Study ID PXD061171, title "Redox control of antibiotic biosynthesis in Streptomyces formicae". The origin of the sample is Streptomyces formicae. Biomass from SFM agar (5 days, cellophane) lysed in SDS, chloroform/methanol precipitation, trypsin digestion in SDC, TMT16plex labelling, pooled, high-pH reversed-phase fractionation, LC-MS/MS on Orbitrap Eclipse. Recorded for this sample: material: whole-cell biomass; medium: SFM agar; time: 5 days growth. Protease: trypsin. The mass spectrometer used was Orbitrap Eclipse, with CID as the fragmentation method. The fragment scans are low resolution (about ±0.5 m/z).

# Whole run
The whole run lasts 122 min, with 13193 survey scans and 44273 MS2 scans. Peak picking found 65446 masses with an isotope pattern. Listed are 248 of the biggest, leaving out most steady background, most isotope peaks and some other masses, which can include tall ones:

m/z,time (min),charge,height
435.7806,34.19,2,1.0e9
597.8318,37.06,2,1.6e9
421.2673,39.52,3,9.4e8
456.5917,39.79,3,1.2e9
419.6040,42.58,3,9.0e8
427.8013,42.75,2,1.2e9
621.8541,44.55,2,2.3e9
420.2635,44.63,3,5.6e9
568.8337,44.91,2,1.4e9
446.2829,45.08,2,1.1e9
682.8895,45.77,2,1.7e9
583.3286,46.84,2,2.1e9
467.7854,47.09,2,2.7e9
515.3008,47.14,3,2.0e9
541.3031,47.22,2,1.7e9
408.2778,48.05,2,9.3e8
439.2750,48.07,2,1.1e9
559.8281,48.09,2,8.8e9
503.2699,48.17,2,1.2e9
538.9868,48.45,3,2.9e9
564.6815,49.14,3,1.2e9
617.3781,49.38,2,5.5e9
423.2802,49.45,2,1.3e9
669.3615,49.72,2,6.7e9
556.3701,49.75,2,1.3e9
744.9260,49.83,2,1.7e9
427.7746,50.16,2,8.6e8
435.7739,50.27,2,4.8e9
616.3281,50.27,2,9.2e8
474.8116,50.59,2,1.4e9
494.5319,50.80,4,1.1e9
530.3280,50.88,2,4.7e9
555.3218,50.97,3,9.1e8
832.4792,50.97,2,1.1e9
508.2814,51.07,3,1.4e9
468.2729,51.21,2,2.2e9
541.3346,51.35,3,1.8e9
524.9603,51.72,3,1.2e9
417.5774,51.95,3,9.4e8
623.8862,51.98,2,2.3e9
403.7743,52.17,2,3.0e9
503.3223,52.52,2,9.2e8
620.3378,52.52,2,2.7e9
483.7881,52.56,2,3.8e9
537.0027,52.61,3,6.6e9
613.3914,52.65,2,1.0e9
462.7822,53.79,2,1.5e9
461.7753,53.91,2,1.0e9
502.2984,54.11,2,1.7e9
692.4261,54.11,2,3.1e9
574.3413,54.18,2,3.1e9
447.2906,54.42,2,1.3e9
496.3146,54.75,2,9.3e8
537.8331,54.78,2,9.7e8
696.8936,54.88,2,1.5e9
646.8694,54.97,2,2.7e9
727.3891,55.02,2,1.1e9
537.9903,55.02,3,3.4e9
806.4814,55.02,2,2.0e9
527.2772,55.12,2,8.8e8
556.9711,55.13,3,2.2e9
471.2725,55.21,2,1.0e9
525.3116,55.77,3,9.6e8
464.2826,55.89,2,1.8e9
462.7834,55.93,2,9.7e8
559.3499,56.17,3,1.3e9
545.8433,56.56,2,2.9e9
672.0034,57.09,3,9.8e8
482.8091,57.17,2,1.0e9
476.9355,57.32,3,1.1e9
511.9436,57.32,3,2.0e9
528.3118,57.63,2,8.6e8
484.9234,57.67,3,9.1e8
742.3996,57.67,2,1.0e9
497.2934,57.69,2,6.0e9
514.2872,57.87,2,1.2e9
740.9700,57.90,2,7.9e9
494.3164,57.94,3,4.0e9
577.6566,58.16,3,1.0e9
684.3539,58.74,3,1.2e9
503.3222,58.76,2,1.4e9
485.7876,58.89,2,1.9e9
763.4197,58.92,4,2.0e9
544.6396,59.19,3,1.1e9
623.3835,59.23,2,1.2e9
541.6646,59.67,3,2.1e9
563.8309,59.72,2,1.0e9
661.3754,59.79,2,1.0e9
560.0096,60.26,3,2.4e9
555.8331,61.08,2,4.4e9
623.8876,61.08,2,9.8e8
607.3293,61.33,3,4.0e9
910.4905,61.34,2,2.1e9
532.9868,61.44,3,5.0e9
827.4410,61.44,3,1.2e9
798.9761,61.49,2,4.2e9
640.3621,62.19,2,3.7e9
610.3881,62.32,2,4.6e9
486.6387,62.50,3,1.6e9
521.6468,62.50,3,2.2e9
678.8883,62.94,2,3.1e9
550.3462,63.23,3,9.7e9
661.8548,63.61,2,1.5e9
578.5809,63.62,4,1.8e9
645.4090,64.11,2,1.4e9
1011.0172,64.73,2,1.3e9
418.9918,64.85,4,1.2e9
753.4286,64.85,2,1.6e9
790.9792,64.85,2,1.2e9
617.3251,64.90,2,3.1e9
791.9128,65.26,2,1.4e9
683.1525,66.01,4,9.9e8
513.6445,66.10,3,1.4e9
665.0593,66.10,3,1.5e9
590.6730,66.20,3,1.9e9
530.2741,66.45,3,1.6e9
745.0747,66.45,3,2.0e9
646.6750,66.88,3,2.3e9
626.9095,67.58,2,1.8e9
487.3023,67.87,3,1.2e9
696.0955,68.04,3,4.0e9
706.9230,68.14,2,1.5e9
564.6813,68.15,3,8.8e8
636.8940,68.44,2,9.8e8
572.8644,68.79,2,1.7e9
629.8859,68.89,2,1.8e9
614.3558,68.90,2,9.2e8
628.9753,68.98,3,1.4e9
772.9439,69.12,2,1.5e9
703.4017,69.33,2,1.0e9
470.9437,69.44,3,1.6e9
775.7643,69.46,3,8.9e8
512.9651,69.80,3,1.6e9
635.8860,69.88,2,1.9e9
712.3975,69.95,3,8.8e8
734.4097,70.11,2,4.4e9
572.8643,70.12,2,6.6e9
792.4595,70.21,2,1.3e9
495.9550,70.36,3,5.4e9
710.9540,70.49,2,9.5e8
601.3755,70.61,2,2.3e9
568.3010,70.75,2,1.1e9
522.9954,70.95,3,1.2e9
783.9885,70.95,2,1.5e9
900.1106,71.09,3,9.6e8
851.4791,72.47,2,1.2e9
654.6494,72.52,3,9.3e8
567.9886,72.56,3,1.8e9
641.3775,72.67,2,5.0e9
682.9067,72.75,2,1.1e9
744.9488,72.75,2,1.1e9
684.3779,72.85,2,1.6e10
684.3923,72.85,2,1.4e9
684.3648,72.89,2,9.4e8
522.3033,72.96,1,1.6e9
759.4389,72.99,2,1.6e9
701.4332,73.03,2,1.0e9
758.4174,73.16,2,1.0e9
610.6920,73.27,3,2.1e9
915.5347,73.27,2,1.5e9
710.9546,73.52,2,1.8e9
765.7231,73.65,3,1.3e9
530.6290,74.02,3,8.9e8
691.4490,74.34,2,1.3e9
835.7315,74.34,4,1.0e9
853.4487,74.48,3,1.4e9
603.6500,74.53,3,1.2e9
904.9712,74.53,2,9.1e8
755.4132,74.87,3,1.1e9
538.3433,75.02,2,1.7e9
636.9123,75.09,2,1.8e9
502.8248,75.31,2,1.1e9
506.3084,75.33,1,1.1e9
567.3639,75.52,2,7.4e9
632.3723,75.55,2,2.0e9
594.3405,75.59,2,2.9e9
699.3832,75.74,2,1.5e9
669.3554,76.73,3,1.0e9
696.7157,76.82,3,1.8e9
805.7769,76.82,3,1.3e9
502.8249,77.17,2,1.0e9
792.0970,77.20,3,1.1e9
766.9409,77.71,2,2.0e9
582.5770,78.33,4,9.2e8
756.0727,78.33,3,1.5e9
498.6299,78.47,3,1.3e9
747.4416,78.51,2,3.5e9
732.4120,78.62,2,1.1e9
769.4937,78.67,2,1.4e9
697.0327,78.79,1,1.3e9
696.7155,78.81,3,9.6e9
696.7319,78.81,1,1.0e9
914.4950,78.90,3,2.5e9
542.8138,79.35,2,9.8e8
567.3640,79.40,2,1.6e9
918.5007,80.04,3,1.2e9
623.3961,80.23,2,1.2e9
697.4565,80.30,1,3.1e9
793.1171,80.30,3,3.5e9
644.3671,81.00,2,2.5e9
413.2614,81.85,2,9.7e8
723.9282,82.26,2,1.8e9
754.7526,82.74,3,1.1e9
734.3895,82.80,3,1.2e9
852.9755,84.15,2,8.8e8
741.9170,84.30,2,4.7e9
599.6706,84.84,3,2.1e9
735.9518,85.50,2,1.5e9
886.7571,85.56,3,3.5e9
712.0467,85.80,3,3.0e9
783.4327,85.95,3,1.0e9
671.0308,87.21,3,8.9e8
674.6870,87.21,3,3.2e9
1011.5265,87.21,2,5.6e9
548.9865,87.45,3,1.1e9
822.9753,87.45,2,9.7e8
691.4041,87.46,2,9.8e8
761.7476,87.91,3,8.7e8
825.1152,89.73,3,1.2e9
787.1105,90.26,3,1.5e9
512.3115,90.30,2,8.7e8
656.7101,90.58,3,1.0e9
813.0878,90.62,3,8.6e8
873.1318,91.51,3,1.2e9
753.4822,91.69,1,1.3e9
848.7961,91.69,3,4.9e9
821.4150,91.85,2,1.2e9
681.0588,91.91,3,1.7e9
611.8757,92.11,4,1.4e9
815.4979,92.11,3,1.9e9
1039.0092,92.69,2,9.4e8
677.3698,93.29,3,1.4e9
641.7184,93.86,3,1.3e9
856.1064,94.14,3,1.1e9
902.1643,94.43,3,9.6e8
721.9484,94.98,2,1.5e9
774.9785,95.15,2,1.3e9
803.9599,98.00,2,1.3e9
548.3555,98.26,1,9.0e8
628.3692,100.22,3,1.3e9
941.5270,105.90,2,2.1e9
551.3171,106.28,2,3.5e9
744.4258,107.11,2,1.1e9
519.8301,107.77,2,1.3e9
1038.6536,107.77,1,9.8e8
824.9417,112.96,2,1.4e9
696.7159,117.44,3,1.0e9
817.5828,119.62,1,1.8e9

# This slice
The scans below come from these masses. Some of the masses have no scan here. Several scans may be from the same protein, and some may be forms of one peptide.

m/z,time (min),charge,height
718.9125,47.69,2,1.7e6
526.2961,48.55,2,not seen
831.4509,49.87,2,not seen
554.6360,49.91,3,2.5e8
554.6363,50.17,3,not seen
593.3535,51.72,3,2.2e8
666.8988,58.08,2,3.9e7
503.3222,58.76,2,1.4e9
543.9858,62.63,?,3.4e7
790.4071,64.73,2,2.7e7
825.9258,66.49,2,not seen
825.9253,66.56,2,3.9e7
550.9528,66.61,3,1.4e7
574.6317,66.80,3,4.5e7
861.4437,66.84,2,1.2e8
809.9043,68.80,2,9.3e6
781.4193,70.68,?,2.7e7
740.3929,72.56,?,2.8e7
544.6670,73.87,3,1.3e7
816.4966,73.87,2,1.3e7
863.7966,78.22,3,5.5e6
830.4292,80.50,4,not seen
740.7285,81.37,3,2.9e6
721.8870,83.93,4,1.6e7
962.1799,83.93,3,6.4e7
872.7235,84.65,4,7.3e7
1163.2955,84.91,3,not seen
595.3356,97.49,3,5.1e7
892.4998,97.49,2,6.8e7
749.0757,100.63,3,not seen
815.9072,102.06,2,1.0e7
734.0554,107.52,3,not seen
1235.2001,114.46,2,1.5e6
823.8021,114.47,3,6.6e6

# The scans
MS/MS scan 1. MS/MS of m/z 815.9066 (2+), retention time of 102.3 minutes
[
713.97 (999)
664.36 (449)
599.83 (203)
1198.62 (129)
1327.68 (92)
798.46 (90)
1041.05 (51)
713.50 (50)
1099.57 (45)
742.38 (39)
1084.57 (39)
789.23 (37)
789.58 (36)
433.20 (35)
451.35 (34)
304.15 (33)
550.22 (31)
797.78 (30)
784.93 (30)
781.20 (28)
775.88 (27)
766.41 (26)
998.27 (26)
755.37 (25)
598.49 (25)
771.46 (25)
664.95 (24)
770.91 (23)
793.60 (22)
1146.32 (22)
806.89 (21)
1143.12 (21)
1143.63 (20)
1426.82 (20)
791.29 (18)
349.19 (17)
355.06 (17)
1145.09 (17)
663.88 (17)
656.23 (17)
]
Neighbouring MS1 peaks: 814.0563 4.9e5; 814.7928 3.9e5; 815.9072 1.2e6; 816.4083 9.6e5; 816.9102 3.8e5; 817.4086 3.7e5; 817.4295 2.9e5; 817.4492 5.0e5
Candidates, best first:
1. (+304.21)-FGFGEADAVEVW - 0.90
From: Putative secreted protein (KY5_3505, A0A291QAL8)
Peak identities: y2 304.15; y3 433.20; b4 713.50; y7-H2O 771.46; precursor-H2O^2 806.89; b8 1099.57; b9 1198.62; b10 1327.68; b11 1426.82

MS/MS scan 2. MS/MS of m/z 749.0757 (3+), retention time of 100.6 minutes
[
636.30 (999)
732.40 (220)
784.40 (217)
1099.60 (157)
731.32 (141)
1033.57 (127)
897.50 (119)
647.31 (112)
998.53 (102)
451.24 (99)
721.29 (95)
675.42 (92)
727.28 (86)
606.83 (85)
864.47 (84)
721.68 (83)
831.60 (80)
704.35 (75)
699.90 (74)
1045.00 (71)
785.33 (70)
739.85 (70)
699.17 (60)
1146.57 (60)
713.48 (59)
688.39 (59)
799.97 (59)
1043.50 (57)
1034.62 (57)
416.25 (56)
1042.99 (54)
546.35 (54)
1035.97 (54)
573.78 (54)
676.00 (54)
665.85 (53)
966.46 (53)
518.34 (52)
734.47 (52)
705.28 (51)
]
Candidates, best first:
1. (+304.21)-LAGWVSDLTTLHELTER - 0.99
From: Serine/threonine-protein phosphatase (J4032_36145, A0ABY3X255)
Peak identities: b3 546.35; b8^2 573.78; y10^2 606.83; y5 647.31; b10-H2O^2 665.85; b11^2 731.32; b4 732.40; y6 784.40; y6 iso1 785.33; b12^2 799.97; b5 831.60; b13^2 864.47; y7 897.50; y8 998.53; b7 1033.57; b7 iso1 1034.62; b16^2 1035.97; y9 1099.60; b8 1146.57

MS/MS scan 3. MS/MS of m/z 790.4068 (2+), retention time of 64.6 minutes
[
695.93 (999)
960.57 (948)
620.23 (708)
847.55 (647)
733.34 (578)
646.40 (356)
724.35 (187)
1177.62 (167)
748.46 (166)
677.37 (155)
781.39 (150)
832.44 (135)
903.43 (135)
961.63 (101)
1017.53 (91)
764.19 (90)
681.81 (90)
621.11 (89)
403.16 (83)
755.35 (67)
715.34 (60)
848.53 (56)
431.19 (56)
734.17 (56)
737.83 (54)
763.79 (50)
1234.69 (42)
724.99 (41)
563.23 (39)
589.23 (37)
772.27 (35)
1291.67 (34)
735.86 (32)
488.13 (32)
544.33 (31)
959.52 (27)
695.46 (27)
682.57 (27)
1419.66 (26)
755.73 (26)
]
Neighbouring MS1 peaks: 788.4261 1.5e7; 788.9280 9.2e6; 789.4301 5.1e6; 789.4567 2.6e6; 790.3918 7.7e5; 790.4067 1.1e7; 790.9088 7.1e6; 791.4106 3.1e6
Candidates, best first:
1. (+304.21)-GDTVAVIGC(+57.02)GGVGN - 0.99
From: Formaldehyde dehydrogenase MscR, NAD/mycothiol-dependent / S-nitrosomycothiol reductase MscR (KY5_1139, A0A291Q3T2)
Peak identities: y5 403.16; y6 563.23; y7 620.23; y7 iso1 621.11; b4 677.37; y8-H2O 715.34; y8 733.34; y8 iso1 734.17; b5 748.46; precursor-H2O^2 781.39; y9 832.44; b6 847.55; b6 iso1 848.53; y10 903.43; b7 960.57; b7 iso1 961.63; b8 1017.53; b9 1177.62; b10 1234.69; b11 1291.67; a13 1419.66

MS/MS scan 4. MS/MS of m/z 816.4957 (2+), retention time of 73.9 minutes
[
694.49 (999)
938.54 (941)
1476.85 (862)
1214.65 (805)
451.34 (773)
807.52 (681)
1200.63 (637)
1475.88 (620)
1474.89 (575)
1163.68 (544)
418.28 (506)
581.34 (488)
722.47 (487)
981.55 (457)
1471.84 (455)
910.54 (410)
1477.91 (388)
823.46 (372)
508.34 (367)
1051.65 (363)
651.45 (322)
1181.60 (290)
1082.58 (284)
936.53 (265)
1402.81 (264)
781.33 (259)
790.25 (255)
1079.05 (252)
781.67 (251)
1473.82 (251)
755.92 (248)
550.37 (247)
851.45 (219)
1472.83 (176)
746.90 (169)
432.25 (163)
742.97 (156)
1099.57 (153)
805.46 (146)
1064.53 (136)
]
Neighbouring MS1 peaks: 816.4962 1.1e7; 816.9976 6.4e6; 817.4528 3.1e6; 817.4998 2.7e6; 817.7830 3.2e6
Candidates, best first:
1. (+304.21)-LYISEATVK(+304.21) - 0.99
From: DNA-binding response regulator, LuxR family (KY5_4910, A0A291QEE1)
Peak identities: b1 418.28; y1 451.34; y2 550.37; b2 581.34; y3 651.45; b3 694.49; y4 722.47; b4 781.33; precursor-H2O^2 807.52; y5 851.45; b5 910.54; y6 938.54; b6 981.55; y7 1051.65; b7-H2O 1064.53; b7 1082.58; b8-H2O 1163.68; b8 1181.60; y8 1214.65

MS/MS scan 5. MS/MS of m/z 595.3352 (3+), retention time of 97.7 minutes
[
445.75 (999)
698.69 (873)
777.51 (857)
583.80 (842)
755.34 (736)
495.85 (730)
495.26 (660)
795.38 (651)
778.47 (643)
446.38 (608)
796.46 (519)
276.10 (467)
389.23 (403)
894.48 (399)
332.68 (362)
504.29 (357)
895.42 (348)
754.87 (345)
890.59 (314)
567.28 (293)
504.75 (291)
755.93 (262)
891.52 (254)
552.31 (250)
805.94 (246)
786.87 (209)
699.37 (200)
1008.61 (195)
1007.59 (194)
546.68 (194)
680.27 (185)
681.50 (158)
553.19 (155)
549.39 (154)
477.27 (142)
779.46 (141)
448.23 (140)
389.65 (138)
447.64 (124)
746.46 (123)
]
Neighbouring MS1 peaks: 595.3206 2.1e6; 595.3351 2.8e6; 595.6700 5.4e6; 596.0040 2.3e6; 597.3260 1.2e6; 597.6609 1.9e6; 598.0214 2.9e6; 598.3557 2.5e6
Candidates, best first:
1. (+304.21)-DFPILVDQYLTR - 0.99
From: Formaldehyde dehydrogenase MscR, NAD/mycothiol-dependent / S-nitrosomycothiol reductase MscR (KY5_1139, A0A291Q3T2)
Peak identities: y2 276.10; y3 389.23; y7^2 448.23; b6^2 495.26; y8^2 504.29; y4 552.31; b2 567.28; y5 680.27; b9^2 698.69; b10^2 755.34; b4 777.51; y6 795.38; b11^2 805.94; b5 890.59; y7 894.48; y8 1007.59

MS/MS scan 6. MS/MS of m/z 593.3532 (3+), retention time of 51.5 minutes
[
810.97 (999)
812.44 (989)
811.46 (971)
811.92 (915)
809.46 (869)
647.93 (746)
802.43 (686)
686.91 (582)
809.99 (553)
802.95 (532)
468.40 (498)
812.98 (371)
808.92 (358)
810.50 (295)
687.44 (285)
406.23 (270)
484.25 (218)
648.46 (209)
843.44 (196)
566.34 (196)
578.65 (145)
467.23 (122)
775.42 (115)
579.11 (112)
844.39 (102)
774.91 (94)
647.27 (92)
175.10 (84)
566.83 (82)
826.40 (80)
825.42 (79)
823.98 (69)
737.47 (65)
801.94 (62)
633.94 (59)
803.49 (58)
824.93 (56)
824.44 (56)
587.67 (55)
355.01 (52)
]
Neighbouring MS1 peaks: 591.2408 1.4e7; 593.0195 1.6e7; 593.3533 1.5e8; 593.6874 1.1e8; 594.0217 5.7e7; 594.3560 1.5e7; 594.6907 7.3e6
Candidates, best first:
1. (+304.21)-TPK(+304.21)PVYPPDR - 0.99
From: Putative secreted protein (KY5_3505, A0A291QAL8)
Peak identities: y1 175.10; b1 406.23; y4-NH3 467.23; b3^2 468.40; y4 484.25; b5^2 566.34; precursor-H2O^3 587.67; y5 647.27; b6^2 647.93; y9^2 686.91; b9^2 802.43; y7-H2O 825.42; y7-NH3 826.40; y7 843.44; y7 iso1 844.39

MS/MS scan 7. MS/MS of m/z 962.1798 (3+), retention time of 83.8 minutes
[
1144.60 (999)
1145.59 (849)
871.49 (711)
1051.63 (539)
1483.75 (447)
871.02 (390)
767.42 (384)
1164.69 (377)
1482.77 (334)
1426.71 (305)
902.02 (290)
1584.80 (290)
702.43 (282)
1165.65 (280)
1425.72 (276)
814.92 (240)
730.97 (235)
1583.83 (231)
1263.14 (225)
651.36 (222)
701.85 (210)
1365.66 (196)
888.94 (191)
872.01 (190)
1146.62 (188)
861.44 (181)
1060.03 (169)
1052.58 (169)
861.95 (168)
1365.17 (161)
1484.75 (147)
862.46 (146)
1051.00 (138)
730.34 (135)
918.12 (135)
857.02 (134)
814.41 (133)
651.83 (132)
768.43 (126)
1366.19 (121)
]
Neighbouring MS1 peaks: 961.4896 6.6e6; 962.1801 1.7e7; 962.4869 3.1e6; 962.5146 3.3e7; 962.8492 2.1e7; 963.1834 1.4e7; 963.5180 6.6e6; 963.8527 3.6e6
Candidates, best first:
1. (+304.21)-FVTDQGVLHTGPALPASGAGTLEWR - 0.90
From: Putative secreted protein (KY5_3505, A0A291QAL8)
Peak identities: b9^2 651.36; b10^2 701.85; b11^2 730.34; b4 767.42; b4 iso1 768.43; b13^2 814.92; y17^2 861.44; b14-H2O^2 861.95; b14^2 871.02; b7 1051.63; b7 iso1 1052.58; y21^2 1060.03; y11 1144.60; y11 iso1 1145.59; b8 1164.69; b8 iso1 1165.65; b23^2 1263.14; y14 1425.72; y14 iso1 1426.71; y15 1482.77; y16 1583.83

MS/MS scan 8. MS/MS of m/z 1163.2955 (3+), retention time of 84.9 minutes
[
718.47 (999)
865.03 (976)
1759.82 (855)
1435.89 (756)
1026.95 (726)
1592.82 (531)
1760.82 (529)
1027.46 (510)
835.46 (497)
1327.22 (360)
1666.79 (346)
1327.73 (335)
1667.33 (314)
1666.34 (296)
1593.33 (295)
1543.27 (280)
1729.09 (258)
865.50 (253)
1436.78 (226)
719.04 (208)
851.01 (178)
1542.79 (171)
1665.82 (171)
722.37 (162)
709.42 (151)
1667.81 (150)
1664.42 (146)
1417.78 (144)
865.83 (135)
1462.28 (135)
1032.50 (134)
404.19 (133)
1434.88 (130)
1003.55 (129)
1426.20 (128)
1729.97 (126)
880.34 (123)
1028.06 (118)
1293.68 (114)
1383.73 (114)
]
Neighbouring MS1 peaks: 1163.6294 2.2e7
Candidates, best first:
1. (+304.21)-VAYTYTK(+304.21)PPVPAGTQGNALDIGVFDER - 0.90
From: Putative secreted protein (KY5_3505, A0A291QAL8)
Peak identities: b1 404.19; b7^2 718.47; y6 722.37; y7 835.46; b10^2 865.03; y17^2 880.34; b6 1003.55; y20^2 1026.95; y22^2 1293.68; b20^2 1327.22; b21^2 1383.73; y24^2 1426.20; b7 1435.89; b7 iso1 1436.78; b23^2 1462.28; y26^2 1543.27; b25^2 1592.82; b10 1729.09; b10 iso1 1729.97; y17 1759.82; y17 iso1 1760.82

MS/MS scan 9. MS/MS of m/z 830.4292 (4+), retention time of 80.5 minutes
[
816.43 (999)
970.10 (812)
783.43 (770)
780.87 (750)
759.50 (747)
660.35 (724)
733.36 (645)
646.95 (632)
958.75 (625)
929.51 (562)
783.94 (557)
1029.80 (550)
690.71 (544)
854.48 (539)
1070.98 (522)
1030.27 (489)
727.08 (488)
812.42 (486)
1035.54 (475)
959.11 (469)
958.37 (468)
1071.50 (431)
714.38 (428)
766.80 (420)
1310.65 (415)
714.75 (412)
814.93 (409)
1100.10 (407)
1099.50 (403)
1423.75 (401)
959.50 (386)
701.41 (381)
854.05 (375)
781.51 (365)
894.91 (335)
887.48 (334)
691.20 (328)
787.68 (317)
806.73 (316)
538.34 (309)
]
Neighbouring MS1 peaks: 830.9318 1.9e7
Candidates, best first:
1. (+304.21)-VDPAARPEAAGLIGC(+57.02)GVMAGYGAAVNTGGVGR - 0.90
From: Formaldehyde dehydrogenase MscR, NAD/mycothiol-dependent / S-nitrosomycothiol reductase MscR (KY5_1139, A0A291Q3T2)
Peak identities: y7 660.35; b12^2 727.08; y8 759.50; y11 958.75; b17^2 970.10; b18^2 1035.54; b19^2 1070.98; b20^2 1099.50

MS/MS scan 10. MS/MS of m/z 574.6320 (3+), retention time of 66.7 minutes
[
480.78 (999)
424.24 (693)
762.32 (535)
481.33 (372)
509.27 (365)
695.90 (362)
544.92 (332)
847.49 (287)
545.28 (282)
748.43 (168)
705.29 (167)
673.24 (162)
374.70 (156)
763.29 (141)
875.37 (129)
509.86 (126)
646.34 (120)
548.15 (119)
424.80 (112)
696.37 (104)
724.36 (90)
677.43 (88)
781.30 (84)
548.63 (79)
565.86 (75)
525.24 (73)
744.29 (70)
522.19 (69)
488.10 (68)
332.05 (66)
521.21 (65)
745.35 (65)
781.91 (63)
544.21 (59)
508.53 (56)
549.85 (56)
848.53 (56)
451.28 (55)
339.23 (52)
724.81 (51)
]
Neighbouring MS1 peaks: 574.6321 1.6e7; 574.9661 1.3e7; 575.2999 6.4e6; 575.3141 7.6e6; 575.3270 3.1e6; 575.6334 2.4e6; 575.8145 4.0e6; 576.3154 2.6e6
Relative to scan 3, the neutral mass is about 142.08 Da heavier. Shared peaks include scan 3's b4, b5 and b6. Moved by the same mass: that scan's y5 to 545.28 (y7 here), y6 to 705.29 (y8 here), y7 to 762.32 (y9 here), y8 to 875.37 (y10 here).
Candidates, best first:
1. (+304.21)-GDTVAVIGC(+57.02)GGVGNAA - 0.99
From: Formaldehyde dehydrogenase MscR, NAD/mycothiol-dependent / S-nitrosomycothiol reductase MscR (KY5_1139, A0A291Q3T2)
Peak identities: y4 332.05; b5^2 374.70; b6^2 424.24; b7^2 480.78; b8^2 509.27; y7 545.28; b11^2 646.34; b4 677.43; b12^2 695.90; y8 705.29; b13^2 724.36; b5 748.43; y9 762.32; y9 iso1 763.29; b14^2 781.30; b6 847.49; b6 iso1 848.53; y10 875.37

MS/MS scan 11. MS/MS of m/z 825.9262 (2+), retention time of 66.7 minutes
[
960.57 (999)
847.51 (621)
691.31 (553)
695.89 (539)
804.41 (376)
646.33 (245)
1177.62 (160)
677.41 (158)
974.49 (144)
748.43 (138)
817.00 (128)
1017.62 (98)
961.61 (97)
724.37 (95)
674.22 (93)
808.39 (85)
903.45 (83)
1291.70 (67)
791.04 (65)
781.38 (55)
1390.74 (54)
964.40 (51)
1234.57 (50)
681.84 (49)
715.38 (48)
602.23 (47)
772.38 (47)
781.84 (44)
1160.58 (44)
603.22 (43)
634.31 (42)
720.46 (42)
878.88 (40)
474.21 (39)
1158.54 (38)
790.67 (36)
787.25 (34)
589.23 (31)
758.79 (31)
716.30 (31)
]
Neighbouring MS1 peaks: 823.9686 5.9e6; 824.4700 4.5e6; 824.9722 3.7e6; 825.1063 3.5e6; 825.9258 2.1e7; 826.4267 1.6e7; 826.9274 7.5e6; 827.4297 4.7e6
Compared with scan 10, this peptide measures about 71.04 Da lighter. Recurring here: scan 10's b4, b5 and b6. Shifted by that mass: that scan's y7 to 474.21 (y6 here), y8 to 634.31 (y7 here), y9 to 691.31 (y8 here), y10 to 804.41 (y9 here).
Candidates, best first:
1. (+304.21)-GDTVAVIGC(+57.02)GGVGNA - 0.99
From: Formaldehyde dehydrogenase MscR, NAD/mycothiol-dependent / S-nitrosomycothiol reductase MscR (KY5_1139, A0A291Q3T2)
Peak identities: y6 474.21; y7 634.31; y8-NH3 674.22; b4 677.41; y8 691.31; a5 720.46; b5 748.43; y9 804.41; precursor-H2O^2 817.00; b6 847.51; y10 903.45; b7 960.57; b7 iso1 961.61; y11 974.49; b8 1017.62; b9-NH3 1160.58; b9 1177.62; b10 1234.57; b11 1291.70; b12 1390.74

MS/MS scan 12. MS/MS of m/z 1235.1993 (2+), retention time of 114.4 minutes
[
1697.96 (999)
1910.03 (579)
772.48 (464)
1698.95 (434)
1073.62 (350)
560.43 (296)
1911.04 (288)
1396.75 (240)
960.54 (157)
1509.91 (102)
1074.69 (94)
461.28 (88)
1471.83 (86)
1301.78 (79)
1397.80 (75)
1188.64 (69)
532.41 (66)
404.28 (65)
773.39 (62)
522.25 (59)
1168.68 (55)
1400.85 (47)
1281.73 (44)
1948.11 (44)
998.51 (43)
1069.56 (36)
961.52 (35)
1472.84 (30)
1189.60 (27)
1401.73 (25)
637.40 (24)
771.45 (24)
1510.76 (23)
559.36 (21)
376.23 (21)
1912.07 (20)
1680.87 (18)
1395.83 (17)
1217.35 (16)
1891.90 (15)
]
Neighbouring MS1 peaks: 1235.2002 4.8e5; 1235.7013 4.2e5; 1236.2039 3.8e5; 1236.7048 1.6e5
Candidates, best first:
1. (+304.21)-VGVPDPEAVIDLPLIDLFSR - 0.99
From: Formaldehyde dehydrogenase MscR, NAD/mycothiol-dependent / S-nitrosomycothiol reductase MscR (KY5_1139, A0A291Q3T2)
Peak identities: a1 376.23; b1 404.28; b2 461.28; y4 522.25; a3 532.41; b3 560.43; y5 637.40; b5 772.48; b5 iso1 773.39; y8 960.54; y8 iso1 961.52; b7 998.51; b8 1069.56; y9 1073.62; y9 iso1 1074.69; b9 1168.68; y10 1188.64; y10 iso1 1189.60; b10 1281.73; y11 1301.78; b11 1396.75; b11 iso1 1397.80; y12 1400.85; y12 iso1 1401.73; y13 1471.83; y13 iso1 1472.84; b12 1509.91; b12 iso1 1510.76; y15-NH3 1680.87; y15 1697.96; y15 iso1 1698.95; y17 1910.03; y17 iso1 1911.04; b16 1948.11

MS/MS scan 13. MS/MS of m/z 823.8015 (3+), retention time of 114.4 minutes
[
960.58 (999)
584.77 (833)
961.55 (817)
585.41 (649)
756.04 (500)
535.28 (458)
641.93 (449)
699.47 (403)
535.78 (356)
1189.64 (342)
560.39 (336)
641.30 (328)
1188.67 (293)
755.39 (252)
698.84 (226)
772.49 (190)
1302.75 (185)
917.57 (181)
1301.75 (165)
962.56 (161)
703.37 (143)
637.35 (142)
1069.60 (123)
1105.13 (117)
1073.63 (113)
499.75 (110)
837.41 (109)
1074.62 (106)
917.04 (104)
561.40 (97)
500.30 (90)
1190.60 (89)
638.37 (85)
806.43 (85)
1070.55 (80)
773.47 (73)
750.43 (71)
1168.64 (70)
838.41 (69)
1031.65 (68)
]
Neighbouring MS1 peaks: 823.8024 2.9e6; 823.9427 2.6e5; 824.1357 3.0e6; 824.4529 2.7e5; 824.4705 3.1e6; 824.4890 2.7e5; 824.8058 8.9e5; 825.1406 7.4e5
Same neutral mass as scan 12, in a different charge state and at about the same time. Recurring here: that scan's b5, b8, b9, y5, y8, y9, y10 and y11.
Candidates, best first:
1. (+304.21)-VGVPDPEAVIDLPLIDLFSR - 0.90
From: Formaldehyde dehydrogenase MscR, NAD/mycothiol-dependent / S-nitrosomycothiol reductase MscR (KY5_1139, A0A291Q3T2)
Peak identities: b7^2 499.75; b8^2 535.28; b3 560.39; b3 iso1 561.40; y5 637.35; b10^2 641.30; b11^2 698.84; y6 750.43; b12^2 755.39; b5 772.49; b5 iso1 773.47; b15^2 917.04; y8 960.58; b8 1069.60; b8 iso1 1070.55; y9 1073.63; b9 1168.64; y10 1188.67; y11 1301.75

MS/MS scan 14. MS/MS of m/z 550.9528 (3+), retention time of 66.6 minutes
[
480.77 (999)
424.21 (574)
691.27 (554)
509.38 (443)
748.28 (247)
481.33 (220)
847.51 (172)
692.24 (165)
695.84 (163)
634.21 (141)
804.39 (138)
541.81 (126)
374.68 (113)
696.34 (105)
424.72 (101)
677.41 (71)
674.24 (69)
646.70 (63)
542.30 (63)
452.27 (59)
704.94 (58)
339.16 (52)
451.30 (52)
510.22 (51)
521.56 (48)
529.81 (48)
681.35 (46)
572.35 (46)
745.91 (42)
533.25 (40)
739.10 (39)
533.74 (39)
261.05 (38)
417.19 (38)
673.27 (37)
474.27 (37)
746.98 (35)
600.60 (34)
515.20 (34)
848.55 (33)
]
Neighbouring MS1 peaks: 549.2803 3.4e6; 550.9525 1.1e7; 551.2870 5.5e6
The same neutral mass as scan 11, in a different charge state and at about the same time. Shared peaks include that scan's b4, b5, b6, y6, y7, y8 and y9.
Candidates, best first:
1. (+304.21)-GDTVAVIGC(+57.02)GGVGNA - 0.99
From: Formaldehyde dehydrogenase MscR, NAD/mycothiol-dependent / S-nitrosomycothiol reductase MscR (KY5_1139, A0A291Q3T2)
Peak identities: y3 261.05; b5^2 374.68; y5 417.19; b6^2 424.21; y6 474.27; b7^2 480.77; b8^2 509.38; y7 634.21; y8-NH3 674.24; b4 677.41; y8 691.27; y8 iso1 692.24; b12^2 695.84; b5 748.28; y9 804.39; b6 847.51; b6 iso1 848.55

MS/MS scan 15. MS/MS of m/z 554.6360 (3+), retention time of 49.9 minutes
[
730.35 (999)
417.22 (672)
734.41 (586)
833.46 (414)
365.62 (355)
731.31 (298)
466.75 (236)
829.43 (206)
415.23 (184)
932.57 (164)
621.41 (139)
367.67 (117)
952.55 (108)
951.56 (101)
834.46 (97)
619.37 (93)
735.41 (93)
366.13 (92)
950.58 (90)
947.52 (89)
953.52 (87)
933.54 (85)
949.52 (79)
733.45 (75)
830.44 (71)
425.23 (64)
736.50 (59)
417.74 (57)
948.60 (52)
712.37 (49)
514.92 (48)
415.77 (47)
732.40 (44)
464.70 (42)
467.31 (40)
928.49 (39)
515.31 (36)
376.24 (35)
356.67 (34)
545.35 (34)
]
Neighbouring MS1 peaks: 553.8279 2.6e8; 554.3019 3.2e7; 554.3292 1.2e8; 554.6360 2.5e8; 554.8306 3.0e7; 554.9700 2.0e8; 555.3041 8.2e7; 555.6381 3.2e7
Candidates, best first:
1. (+304.21)-DSGGLVVPAHPHAT - 0.90
From: Putative secreted protein (KY5_3505, A0A291QAL8)
Peak identities: y7-H2O^2 356.67; y7^2 365.62; y8^2 or y13^3 415.23; b6^2 417.22; y4 425.23; y9^2 464.70; b7^2 466.75; b8^2 515.31; b10^2 619.37; b4 621.41; y7-H2O 712.37; y7 730.35; y7 iso1 731.31; b5 734.41; b5 iso1 735.41; y8 829.43; y8 iso1 830.44; b6 833.46; b6 iso1 834.46; y9 928.49; b7 932.57; b7 iso1 933.54

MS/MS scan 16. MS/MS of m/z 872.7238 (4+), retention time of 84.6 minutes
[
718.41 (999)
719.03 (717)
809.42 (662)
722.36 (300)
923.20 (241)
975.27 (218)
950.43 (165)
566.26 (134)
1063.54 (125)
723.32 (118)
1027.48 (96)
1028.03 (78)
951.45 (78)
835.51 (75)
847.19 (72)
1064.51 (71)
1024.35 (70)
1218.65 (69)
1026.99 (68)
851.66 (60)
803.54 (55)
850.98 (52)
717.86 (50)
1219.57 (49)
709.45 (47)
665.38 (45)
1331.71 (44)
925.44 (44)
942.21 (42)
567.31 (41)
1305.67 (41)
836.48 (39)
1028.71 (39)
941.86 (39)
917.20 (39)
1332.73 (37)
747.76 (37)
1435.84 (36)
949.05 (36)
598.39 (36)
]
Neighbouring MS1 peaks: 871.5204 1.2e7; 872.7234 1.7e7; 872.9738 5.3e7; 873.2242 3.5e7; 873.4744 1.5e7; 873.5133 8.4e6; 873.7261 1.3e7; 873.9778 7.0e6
Same neutral mass as scan 8, at another charge and at about the same time. Recurring here: that scan's b7, b7^2, y6 and y7.
Candidates, best first:
1. (+304.21)-VAYTYTK(+304.21)PPVPAGTQGNALDIGVFDER - 0.99
From: Putative secreted protein (KY5_3505, A0A291QAL8)
Peak identities: y4 566.26; y4 iso1 567.31; y5 665.38; b7^2 718.41; y6 722.36; y6 iso1 723.32; y7 835.51; y7 iso1 836.48; b12^2 949.05; y8 950.43; y8 iso1 951.45; y20^2 1027.48; b14^2 1028.03; y9 1063.54; y9 iso1 1064.51; y12 1305.67; b7 1435.84

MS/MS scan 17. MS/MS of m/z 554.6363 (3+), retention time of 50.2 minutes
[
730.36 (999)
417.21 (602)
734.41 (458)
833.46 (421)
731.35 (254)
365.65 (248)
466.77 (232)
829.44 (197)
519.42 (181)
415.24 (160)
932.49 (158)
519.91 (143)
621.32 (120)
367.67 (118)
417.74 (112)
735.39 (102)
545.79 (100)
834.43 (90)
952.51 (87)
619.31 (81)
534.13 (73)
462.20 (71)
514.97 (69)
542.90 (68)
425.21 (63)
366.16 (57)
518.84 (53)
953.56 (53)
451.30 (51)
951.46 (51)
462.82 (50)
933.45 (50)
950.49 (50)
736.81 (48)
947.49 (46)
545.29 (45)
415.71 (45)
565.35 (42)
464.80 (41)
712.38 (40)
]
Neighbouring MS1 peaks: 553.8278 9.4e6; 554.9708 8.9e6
The same precursor as scan 15 and at about the same time. Recurring here: that scan's b7, b7^2, b10^2, y4, y7, y7^2, y8 and y9^2.
Candidates, best first:
1. (+304.21)-DSGGLVVPAHPHAT - 0.90
From: Putative secreted protein (KY5_3505, A0A291QAL8)
Peak identities: y7^2 365.65; y8^2 or y13^3 415.24; b6^2 417.21; y4 425.21; y9^2 464.80; b7^2 466.77; b10^2 619.31; b4 621.32; y7-H2O 712.38; y7 730.36; y7 iso1 731.35; b5 734.41; b5 iso1 735.39; y8 829.44; b6 833.46; b6 iso1 834.43; b7 932.49; b7 iso1 933.45

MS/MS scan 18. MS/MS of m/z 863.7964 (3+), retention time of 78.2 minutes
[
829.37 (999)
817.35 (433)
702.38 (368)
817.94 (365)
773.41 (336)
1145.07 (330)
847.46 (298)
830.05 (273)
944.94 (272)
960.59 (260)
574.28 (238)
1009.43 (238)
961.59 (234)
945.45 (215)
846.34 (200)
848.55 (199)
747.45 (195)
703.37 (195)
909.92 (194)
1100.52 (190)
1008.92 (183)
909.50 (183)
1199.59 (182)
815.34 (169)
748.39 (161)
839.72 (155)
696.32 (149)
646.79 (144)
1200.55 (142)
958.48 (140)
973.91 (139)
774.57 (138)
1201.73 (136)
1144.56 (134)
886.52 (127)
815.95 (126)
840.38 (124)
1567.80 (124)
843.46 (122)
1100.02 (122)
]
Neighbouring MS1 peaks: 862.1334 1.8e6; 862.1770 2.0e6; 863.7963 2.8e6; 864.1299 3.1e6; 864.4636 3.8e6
Candidates, best first:
1. (+304.21)-GDTVAVIGC(+57.02)GGVGNAAIAGASLAGAR - 0.90
From: Formaldehyde dehydrogenase MscR, NAD/mycothiol-dependent / S-nitrosomycothiol reductase MscR (KY5_1139, A0A291Q3T2)
Peak identities: y6 574.28; y8 702.38; y8 iso1 703.37; y9 773.41; y9 iso1 774.57; y19^2 815.34; b15^2 817.35; b6-H2O 829.37; b16-H2O^2 843.46; b6 847.46; b6 iso1 848.55; y10 886.52; b18^2 944.94; b7 960.59; b20^2 1008.92; b23^2 1144.56; y14 1199.59; y14 iso1 1200.55

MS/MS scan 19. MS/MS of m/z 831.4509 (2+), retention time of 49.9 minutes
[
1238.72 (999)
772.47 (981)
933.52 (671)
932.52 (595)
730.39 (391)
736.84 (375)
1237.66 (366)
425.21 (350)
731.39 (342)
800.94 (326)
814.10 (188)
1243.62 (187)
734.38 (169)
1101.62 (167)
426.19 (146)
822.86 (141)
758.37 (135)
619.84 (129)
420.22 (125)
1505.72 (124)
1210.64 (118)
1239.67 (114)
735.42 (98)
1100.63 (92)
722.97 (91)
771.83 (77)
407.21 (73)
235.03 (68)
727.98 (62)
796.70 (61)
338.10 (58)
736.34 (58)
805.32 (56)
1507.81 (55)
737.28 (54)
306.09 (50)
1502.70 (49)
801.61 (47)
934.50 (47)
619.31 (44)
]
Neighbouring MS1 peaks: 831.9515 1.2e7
The same neutral mass as scan 17, at another charge and at about the same time. Recurring here: scan 17's b5, b7, y4 and y7.
Candidates, best first:
1. (+304.21)-DSGGLVVPAHPHAT - 0.99
From: Putative secreted protein (KY5_3505, A0A291QAL8)
Peak identities: y4-H2O 407.21; b1 420.22; y4 425.21; b10^2 619.84; y7 730.39; b5 734.38; b5 iso1 735.42; b13^2 771.83; a6 805.32; b7 932.52; b9 1100.63; b10 1237.66

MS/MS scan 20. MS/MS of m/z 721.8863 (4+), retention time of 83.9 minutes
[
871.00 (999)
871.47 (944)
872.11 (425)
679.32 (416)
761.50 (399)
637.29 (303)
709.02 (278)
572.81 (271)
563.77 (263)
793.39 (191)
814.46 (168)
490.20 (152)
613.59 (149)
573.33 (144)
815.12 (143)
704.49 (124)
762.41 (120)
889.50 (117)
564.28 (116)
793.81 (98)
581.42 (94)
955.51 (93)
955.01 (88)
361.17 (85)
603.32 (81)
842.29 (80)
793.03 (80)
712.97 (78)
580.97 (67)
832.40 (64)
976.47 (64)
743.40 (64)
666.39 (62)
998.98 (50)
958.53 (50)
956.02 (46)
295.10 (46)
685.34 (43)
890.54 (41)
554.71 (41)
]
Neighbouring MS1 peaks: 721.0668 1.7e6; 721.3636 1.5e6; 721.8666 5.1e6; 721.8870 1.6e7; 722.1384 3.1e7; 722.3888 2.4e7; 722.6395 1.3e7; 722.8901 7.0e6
Candidates, best first:
1. (+304.21)-FVTDQGVLHTGPALPASGAGTLEWR - 0.90
From: Putative secreted protein (KY5_3505, A0A291QAL8)
Peak identities: y2 361.17; y3 490.20; y11^2 572.81; y4 603.32; y5 704.49; y6-H2O 743.40; y6 761.50; y6 iso1 762.41; b13^2 or y7-H2O 814.46; y7 832.40; b14^2 871.00; y8 889.50; y8 iso1 890.54; b16^2 955.51; y9 976.47

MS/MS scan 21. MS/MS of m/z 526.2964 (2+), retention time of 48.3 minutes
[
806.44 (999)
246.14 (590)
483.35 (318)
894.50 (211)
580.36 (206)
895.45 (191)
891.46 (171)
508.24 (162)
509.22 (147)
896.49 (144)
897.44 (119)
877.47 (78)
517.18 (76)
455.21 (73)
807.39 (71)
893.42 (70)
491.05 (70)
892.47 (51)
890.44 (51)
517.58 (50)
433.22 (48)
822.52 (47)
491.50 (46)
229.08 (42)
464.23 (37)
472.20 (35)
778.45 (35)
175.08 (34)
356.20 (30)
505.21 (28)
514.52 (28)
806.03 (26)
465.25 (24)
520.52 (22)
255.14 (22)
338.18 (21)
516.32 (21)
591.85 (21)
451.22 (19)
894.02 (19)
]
Candidates, best first:
1. (+304.21)-GAFPEAR - 0.95
From: Salicylate hydroxylase (KY5_6593c, A0A291QIS9)
Peak identities: y1 175.08; y2-NH3 229.08; y2 246.14; b2 433.22; y4-NH3 455.21; y4 472.20; b3 580.36; a5 778.45; b5 806.44; b5 iso1 807.39; b6 877.47

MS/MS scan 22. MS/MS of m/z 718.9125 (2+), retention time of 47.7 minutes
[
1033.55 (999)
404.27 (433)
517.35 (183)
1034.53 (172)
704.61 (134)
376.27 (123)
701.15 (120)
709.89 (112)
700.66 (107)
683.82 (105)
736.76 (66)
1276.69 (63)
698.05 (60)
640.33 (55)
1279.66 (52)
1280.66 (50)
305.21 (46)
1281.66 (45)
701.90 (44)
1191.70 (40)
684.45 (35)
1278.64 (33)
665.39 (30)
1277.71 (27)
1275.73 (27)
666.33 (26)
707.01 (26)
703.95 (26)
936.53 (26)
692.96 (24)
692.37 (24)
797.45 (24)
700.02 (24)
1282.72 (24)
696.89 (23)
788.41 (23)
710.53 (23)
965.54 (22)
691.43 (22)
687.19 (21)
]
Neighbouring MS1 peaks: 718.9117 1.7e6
Candidates, best first:
1. (+304.21)-VPPQAPAPEAR - 0.99
From: UL36 very large tegument protein (KY5_6700, A0A291QJH9)
Peak identities: a1 376.27; b1 404.27; y10^2 517.35; y6 640.33; precursor-H2O^2 709.89; b5 797.45; y9 936.53; b7 965.54; y10 1033.55; y10 iso1 1034.53; b9 1191.70

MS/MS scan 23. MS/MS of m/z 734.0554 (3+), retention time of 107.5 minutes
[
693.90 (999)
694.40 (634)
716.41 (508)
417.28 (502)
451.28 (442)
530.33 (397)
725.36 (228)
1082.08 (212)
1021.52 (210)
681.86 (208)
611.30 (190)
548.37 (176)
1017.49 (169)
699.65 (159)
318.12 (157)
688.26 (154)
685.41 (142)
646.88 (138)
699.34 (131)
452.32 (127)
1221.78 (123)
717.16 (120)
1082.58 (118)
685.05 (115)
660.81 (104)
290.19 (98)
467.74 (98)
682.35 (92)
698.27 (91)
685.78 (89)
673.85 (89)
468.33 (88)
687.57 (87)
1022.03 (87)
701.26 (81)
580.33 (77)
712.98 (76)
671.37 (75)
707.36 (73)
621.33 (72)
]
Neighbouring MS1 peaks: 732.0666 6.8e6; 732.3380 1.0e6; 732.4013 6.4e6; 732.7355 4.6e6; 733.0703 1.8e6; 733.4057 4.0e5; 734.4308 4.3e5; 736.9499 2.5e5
Candidates, best first: none found

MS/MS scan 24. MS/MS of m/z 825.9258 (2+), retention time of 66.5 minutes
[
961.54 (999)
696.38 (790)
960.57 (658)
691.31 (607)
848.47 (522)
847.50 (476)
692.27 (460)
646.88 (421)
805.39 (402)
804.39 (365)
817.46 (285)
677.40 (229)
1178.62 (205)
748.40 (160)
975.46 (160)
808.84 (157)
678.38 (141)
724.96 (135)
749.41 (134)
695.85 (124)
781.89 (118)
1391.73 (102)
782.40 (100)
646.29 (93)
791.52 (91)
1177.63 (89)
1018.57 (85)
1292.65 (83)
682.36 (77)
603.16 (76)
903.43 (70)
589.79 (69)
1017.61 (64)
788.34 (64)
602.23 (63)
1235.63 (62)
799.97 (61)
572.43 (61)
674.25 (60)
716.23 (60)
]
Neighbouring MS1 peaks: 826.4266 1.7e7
The same neutral mass as scan 14, at another charge and at about the same time. Recurring here: scan 14's b4, b5, b6, y8 and y9.
Candidates, best first:
1. (+304.21)-GDTVAVIGC(+57.02)GGVGNA - 0.90
From: Formaldehyde dehydrogenase MscR, NAD/mycothiol-dependent / S-nitrosomycothiol reductase MscR (KY5_1139, A0A291Q3T2)
Peak identities: y8-NH3 674.25; b4 677.40; y8 691.31; b5 748.40; y9 804.39; b6 847.50; y10 903.43; b7 960.57; b8 1017.61; b9 1177.63

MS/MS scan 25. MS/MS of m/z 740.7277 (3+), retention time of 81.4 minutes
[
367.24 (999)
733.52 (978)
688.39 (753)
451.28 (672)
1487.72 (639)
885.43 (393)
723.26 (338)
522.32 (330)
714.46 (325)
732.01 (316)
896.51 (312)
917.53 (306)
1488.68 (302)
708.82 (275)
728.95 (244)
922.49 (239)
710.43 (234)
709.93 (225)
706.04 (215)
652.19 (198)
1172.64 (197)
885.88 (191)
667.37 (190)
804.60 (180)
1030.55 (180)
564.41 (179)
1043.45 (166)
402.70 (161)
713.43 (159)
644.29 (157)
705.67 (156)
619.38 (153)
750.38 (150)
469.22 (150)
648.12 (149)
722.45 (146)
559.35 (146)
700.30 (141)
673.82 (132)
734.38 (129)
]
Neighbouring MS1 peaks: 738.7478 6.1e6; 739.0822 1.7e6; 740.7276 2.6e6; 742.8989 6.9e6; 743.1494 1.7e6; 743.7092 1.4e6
Candidates, best first:
1. (+304.21)-LLDSYFEDEAPNAK(+304.21) - 0.99
From: Glycine--tRNA ligase (glyQS, A0A291Q815)
Peak identities: y4^2 or b4^2 367.24; y5^2 402.70; y1 451.28; y2 522.32; y3-NH3 619.38; b8^2 644.29; b9-H2O^2 or b9-NH3^2 700.30; b9^2 708.82; y4 or b4 733.52; y5 804.60; b13^2 885.43; b5 896.51; y7-H2O 1030.55; b6 1043.45; b7 1172.64; y10 or b10 1487.72

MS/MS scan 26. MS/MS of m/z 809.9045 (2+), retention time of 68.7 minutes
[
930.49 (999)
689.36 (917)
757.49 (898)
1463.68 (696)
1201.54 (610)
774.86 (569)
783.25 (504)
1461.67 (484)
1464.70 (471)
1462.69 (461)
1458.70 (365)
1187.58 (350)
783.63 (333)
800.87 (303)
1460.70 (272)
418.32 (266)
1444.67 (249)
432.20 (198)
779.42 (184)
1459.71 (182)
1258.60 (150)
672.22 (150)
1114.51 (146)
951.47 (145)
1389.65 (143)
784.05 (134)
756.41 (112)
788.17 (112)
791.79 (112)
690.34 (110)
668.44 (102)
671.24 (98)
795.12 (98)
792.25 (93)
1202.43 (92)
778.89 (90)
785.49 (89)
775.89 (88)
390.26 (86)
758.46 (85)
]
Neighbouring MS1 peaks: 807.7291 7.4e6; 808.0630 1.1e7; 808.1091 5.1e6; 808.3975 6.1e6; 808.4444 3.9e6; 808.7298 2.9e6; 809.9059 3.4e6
Candidates, best first:
1. (+304.21)-LSYFDQEAGER - 0.99
From: Glycine--tRNA ligase (glyQS, A0A291Q815)
Peak identities: a1 390.26; b1 418.32; y4 432.20; b3 668.44; y6-H2O 671.24; y6-NH3 672.22; y6 689.36; y6 iso1 690.34; precursor-H2O^2 800.87; b5 930.49; y8 951.47; y9 1114.51; b7 1187.58; y10 1201.54; y10 iso1 1202.43; b8 1258.60; b10 1444.67

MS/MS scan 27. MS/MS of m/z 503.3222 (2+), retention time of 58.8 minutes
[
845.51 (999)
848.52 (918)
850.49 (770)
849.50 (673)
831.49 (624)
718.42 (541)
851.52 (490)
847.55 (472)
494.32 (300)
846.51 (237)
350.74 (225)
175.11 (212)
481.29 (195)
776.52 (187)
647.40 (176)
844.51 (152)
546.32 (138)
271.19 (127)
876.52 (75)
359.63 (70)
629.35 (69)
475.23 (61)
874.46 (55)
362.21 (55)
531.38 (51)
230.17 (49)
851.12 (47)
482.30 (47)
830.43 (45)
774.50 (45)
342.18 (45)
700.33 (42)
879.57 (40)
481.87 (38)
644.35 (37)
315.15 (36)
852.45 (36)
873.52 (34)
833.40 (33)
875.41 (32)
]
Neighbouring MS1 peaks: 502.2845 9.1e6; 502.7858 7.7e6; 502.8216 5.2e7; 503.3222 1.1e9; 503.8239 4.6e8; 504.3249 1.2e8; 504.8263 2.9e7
Candidates, best first:
1. (+304.21)-GLATALR - 0.99
From: Glycine--tRNA ligase (glyQS, A0A291Q815)
Peak identities: y1 175.11; y2-NH3 271.19; y3-NH3 342.18; b1 362.21; b2 475.23; precursor-H2O^2 494.32; y5 531.38; b3 546.32; b4-H2O 629.35; y6 644.35; b4 647.40; b5-H2O 700.33; b5 718.42; b6 831.49

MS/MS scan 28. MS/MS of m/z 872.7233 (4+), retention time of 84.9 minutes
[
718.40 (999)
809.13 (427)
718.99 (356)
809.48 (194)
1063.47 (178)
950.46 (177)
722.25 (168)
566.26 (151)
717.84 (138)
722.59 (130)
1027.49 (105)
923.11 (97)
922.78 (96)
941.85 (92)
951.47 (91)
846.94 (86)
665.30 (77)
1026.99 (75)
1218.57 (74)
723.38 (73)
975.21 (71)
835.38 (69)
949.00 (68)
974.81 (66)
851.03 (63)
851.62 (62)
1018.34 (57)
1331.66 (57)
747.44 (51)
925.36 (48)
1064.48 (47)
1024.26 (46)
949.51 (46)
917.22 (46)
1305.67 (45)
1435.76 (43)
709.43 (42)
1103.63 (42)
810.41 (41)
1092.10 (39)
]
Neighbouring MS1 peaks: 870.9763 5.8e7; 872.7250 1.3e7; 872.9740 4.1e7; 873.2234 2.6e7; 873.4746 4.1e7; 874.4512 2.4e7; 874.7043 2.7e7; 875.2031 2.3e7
Same neutral mass as scan 8, in a different charge state and at about the same time. The peaks in common include that scan's b7, b7^2, y6 and y7.
Candidates, best first:
1. (+304.21)-VAYTYTK(+304.21)PPVPAGTQGNALDIGVFDER - 0.90
From: Putative secreted protein (KY5_3505, A0A291QAL8)
Peak identities: y4 566.26; y5 665.30; y13^2 717.84; b7^2 718.40; y6 722.25; y7 835.38; b12^2 949.00; y8 950.46; y8 iso1 951.47; y20^2 1027.49; y9 1063.47; y9 iso1 1064.48; b15^2 1092.10; y12 1305.67; b7 1435.76

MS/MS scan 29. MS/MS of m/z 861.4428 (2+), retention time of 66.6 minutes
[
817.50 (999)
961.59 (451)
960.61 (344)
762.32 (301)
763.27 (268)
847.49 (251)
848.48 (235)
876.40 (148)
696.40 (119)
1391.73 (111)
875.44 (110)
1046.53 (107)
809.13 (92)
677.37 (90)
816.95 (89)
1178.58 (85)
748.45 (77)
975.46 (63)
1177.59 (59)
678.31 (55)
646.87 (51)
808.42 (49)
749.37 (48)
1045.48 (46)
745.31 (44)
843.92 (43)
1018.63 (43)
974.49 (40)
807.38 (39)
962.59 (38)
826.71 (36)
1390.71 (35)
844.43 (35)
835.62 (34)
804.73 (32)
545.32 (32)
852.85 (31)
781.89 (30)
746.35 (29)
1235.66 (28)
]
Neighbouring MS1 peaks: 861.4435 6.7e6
Same neutral mass as scan 10, at another charge and at about the same time. Shared peaks include that scan's b4, b5, b6, y7, y9 and y10.
Candidates, best first:
1. (+304.21)-GDTVAVIGC(+57.02)GGVGNAA - 0.90
From: Formaldehyde dehydrogenase MscR, NAD/mycothiol-dependent / S-nitrosomycothiol reductase MscR (KY5_1139, A0A291Q3T2)
Peak identities: y7 545.32; b4 677.37; y9-NH3 745.31; b5 748.45; b5 iso1 749.37; y9 762.32; b6 847.49; y10 875.44; b7 960.61; y11 974.49; y12 1045.48; b9 1177.59; b12 1390.71

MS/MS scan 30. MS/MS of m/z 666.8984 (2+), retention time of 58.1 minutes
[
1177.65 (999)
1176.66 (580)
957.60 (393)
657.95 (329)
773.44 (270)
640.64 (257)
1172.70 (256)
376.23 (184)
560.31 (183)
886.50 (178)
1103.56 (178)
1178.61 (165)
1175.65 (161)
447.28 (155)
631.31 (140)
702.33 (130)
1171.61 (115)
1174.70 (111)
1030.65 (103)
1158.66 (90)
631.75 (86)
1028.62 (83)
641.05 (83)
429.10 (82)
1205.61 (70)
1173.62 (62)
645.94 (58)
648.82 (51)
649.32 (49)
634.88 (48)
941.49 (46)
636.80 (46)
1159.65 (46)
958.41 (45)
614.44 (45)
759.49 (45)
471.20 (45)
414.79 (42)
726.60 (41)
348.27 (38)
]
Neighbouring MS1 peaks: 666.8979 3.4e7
Relative to scan 18, the neutral mass is about 1256.59 Da lighter. The peaks in common include scan 18's y8, y9 and y10.
Candidates, best first:
1. (+304.21)-AAIAGASLAGAR - 0.99
From: Formaldehyde dehydrogenase MscR, NAD/mycothiol-dependent / S-nitrosomycothiol reductase MscR (KY5_1139, A0A291Q3T2)
Peak identities: a1 348.27; b1 376.23; b2 447.28; b3 560.31; b4-NH3 614.44; b4 631.31; precursor-H2O^2 657.95; y8 702.33; b6 759.49; y9 773.44; y10 886.50; b8-H2O 941.49; y11 957.60; y11 iso1 958.41; b9 1030.65; b11 1158.66; b11 iso1 1159.65

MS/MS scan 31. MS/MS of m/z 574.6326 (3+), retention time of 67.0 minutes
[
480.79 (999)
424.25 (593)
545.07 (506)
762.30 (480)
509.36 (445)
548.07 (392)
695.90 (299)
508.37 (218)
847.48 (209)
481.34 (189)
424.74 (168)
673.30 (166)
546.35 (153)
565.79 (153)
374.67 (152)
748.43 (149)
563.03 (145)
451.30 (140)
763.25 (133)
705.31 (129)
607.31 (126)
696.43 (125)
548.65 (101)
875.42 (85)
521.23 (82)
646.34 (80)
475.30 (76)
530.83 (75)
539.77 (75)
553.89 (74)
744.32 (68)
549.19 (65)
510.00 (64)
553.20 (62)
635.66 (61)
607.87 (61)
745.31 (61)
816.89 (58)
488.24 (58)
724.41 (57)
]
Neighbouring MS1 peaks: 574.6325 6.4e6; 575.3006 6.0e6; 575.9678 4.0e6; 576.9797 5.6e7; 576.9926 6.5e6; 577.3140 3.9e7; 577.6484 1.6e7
Same precursor as scan 10 and at about the same time. Shared peaks include scan 10's b8^2, b11^2, b12^2, b13^2, y7, y8, y9 and y10.
Candidates, best first:
1. (+304.21)-GDTVAVIGC(+57.02)GGVGNAA - 0.90
From: Formaldehyde dehydrogenase MscR, NAD/mycothiol-dependent / S-nitrosomycothiol reductase MscR (KY5_1139, A0A291Q3T2)
Peak identities: b6^2 424.25; b7^2 480.79; y6 488.24; b8^2 509.36; y7 545.07; b11^2 646.34; b12^2 695.90; y8 705.31; b13^2 724.41; b5 748.43; y9 762.30; y9 iso1 763.25; b15^2 816.89; b6 847.48; y10 875.42

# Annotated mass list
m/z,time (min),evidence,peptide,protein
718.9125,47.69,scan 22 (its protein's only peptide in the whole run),(+304.21)-VPPQAPAPEAR,UL36 very large tegument protein (A0A291QJH9) (rests on one peptide)
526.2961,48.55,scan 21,(+304.21)-GAFPEAR,Salicylate hydroxylase (A0A291QIS9)
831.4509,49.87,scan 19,(+304.21)-DSGGLVVPAHPHAT,Putative secreted protein (A0A291QAL8)
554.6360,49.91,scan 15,(+304.21)-DSGGLVVPAHPHAT,Putative secreted protein (A0A291QAL8)
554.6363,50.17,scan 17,(+304.21)-DSGGLVVPAHPHAT,Putative secreted protein (A0A291QAL8)
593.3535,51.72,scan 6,(+304.21)-TPK(+304.21)PVYPPDR,Putative secreted protein (A0A291QAL8)
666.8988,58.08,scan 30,(+304.21)-AAIAGASLAGAR,"Formaldehyde dehydrogenase MscR, NAD/mycothiol-dependent / S-nitrosomycothiol reductase MscR (A0A291Q3T2)"
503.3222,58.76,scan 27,(+304.21)-GLATALR,glyQS
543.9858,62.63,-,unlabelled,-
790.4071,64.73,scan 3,(+304.21)-GDTVAVIGC(+57.02)GGVGN,"Formaldehyde dehydrogenase MscR, NAD/mycothiol-dependent / S-nitrosomycothiol reductase MscR (A0A291Q3T2)"
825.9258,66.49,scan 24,(+304.21)-GDTVAVIGC(+57.02)GGVGNA,"Formaldehyde dehydrogenase MscR, NAD/mycothiol-dependent / S-nitrosomycothiol reductase MscR (A0A291Q3T2)"
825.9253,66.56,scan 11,(+304.21)-GDTVAVIGC(+57.02)GGVGNA,"Formaldehyde dehydrogenase MscR, NAD/mycothiol-dependent / S-nitrosomycothiol reductase MscR (A0A291Q3T2)"
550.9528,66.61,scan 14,(+304.21)-GDTVAVIGC(+57.02)GGVGNA,"Formaldehyde dehydrogenase MscR, NAD/mycothiol-dependent / S-nitrosomycothiol reductase MscR (A0A291Q3T2)"
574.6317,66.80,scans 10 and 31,(+304.21)-GDTVAVIGC(+57.02)GGVGNAA,"Formaldehyde dehydrogenase MscR, NAD/mycothiol-dependent / S-nitrosomycothiol reductase MscR (A0A291Q3T2)"
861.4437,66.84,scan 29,(+304.21)-GDTVAVIGC(+57.02)GGVGNAA,"Formaldehyde dehydrogenase MscR, NAD/mycothiol-dependent / S-nitrosomycothiol reductase MscR (A0A291Q3T2)"
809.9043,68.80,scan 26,(+304.21)-LSYFDQEAGER,glyQS
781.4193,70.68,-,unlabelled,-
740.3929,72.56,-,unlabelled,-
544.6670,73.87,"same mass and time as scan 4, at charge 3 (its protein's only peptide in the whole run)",(+304.21)-LYISEATVK(+304.21),"DNA-binding response regulator, LuxR family (A0A291QEE1) (rests on one peptide)"
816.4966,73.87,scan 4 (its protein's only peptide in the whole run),(+304.21)-LYISEATVK(+304.21),"DNA-binding response regulator, LuxR family (A0A291QEE1) (rests on one peptide)"
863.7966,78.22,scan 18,(+304.21)-GDTVAVIGC(+57.02)GGVGNAAIAGASLAGAR,"Formaldehyde dehydrogenase MscR, NAD/mycothiol-dependent / S-nitrosomycothiol reductase MscR (A0A291Q3T2)"
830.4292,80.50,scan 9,(+304.21)-VDPAARPEAAGLIGC(+57.02)GVMAGYGAAVNTGGVGR,"Formaldehyde dehydrogenase MscR, NAD/mycothiol-dependent / S-nitrosomycothiol reductase MscR (A0A291Q3T2)"
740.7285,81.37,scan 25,(+304.21)-LLDSYFEDEAPNAK(+304.21),glyQS
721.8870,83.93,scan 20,(+304.21)-FVTDQGVLHTGPALPASGAGTLEWR,Putative secreted protein (A0A291QAL8)
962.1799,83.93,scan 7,(+304.21)-FVTDQGVLHTGPALPASGAGTLEWR,Putative secreted protein (A0A291QAL8)
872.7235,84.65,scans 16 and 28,(+304.21)-VAYTYTK(+304.21)PPVPAGTQGNALDIGVFDER,Putative secreted protein (A0A291QAL8)
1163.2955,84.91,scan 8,(+304.21)-VAYTYTK(+304.21)PPVPAGTQGNALDIGVFDER,Putative secreted protein (A0A291QAL8)
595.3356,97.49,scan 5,(+304.21)-DFPILVDQYLTR,"Formaldehyde dehydrogenase MscR, NAD/mycothiol-dependent / S-nitrosomycothiol reductase MscR (A0A291Q3T2)"
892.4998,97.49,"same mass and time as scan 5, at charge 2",(+304.21)-DFPILVDQYLTR,"Formaldehyde dehydrogenase MscR, NAD/mycothiol-dependent / S-nitrosomycothiol reductase MscR (A0A291Q3T2)"
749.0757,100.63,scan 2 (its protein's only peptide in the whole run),(+304.21)-LAGWVSDLTTLHELTER,Serine/threonine-protein phosphatase (A0ABY3X255) (rests on one peptide)
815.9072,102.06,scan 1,(+304.21)-FGFGEADAVEVW,Putative secreted protein (A0A291QAL8)
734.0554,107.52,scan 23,unlabelled,-
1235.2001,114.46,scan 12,(+304.21)-VGVPDPEAVIDLPLIDLFSR,"Formaldehyde dehydrogenase MscR, NAD/mycothiol-dependent / S-nitrosomycothiol reductase MscR (A0A291Q3T2)"
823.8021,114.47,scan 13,(+304.21)-VGVPDPEAVIDLPLIDLFSR,"Formaldehyde dehydrogenase MscR, NAD/mycothiol-dependent / S-nitrosomycothiol reductase MscR (A0A291Q3T2)"

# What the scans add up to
- Scans 1, 6, 7, 8, 15, 16, 17, 19, 20 and 28: 5 peptides of Putative secreted protein (KY5_3505, A0A291QAL8). These scans cover residues 98-124, 195-204, 313-326, 334-345 and 468-492 of its 530 residues.
- Scans 3, 5, 9, 10, 11, 12, 13, 14, 18, 24, 29, 30 and 31: 8 peptides of Formaldehyde dehydrogenase MscR, NAD/mycothiol-dependent / S-nitrosomycothiol reductase MscR (KY5_1139, A0A291Q3T2). These scans cover residues 148-205, 278-297 and 314-325 of its 361 residues.
- Scans 25, 26 and 27: 3 peptides of Glycine--tRNA ligase (glyQS, A0A291Q815). These scans cover residues 304-314, 334-347 and 384-390 of its 460 residues.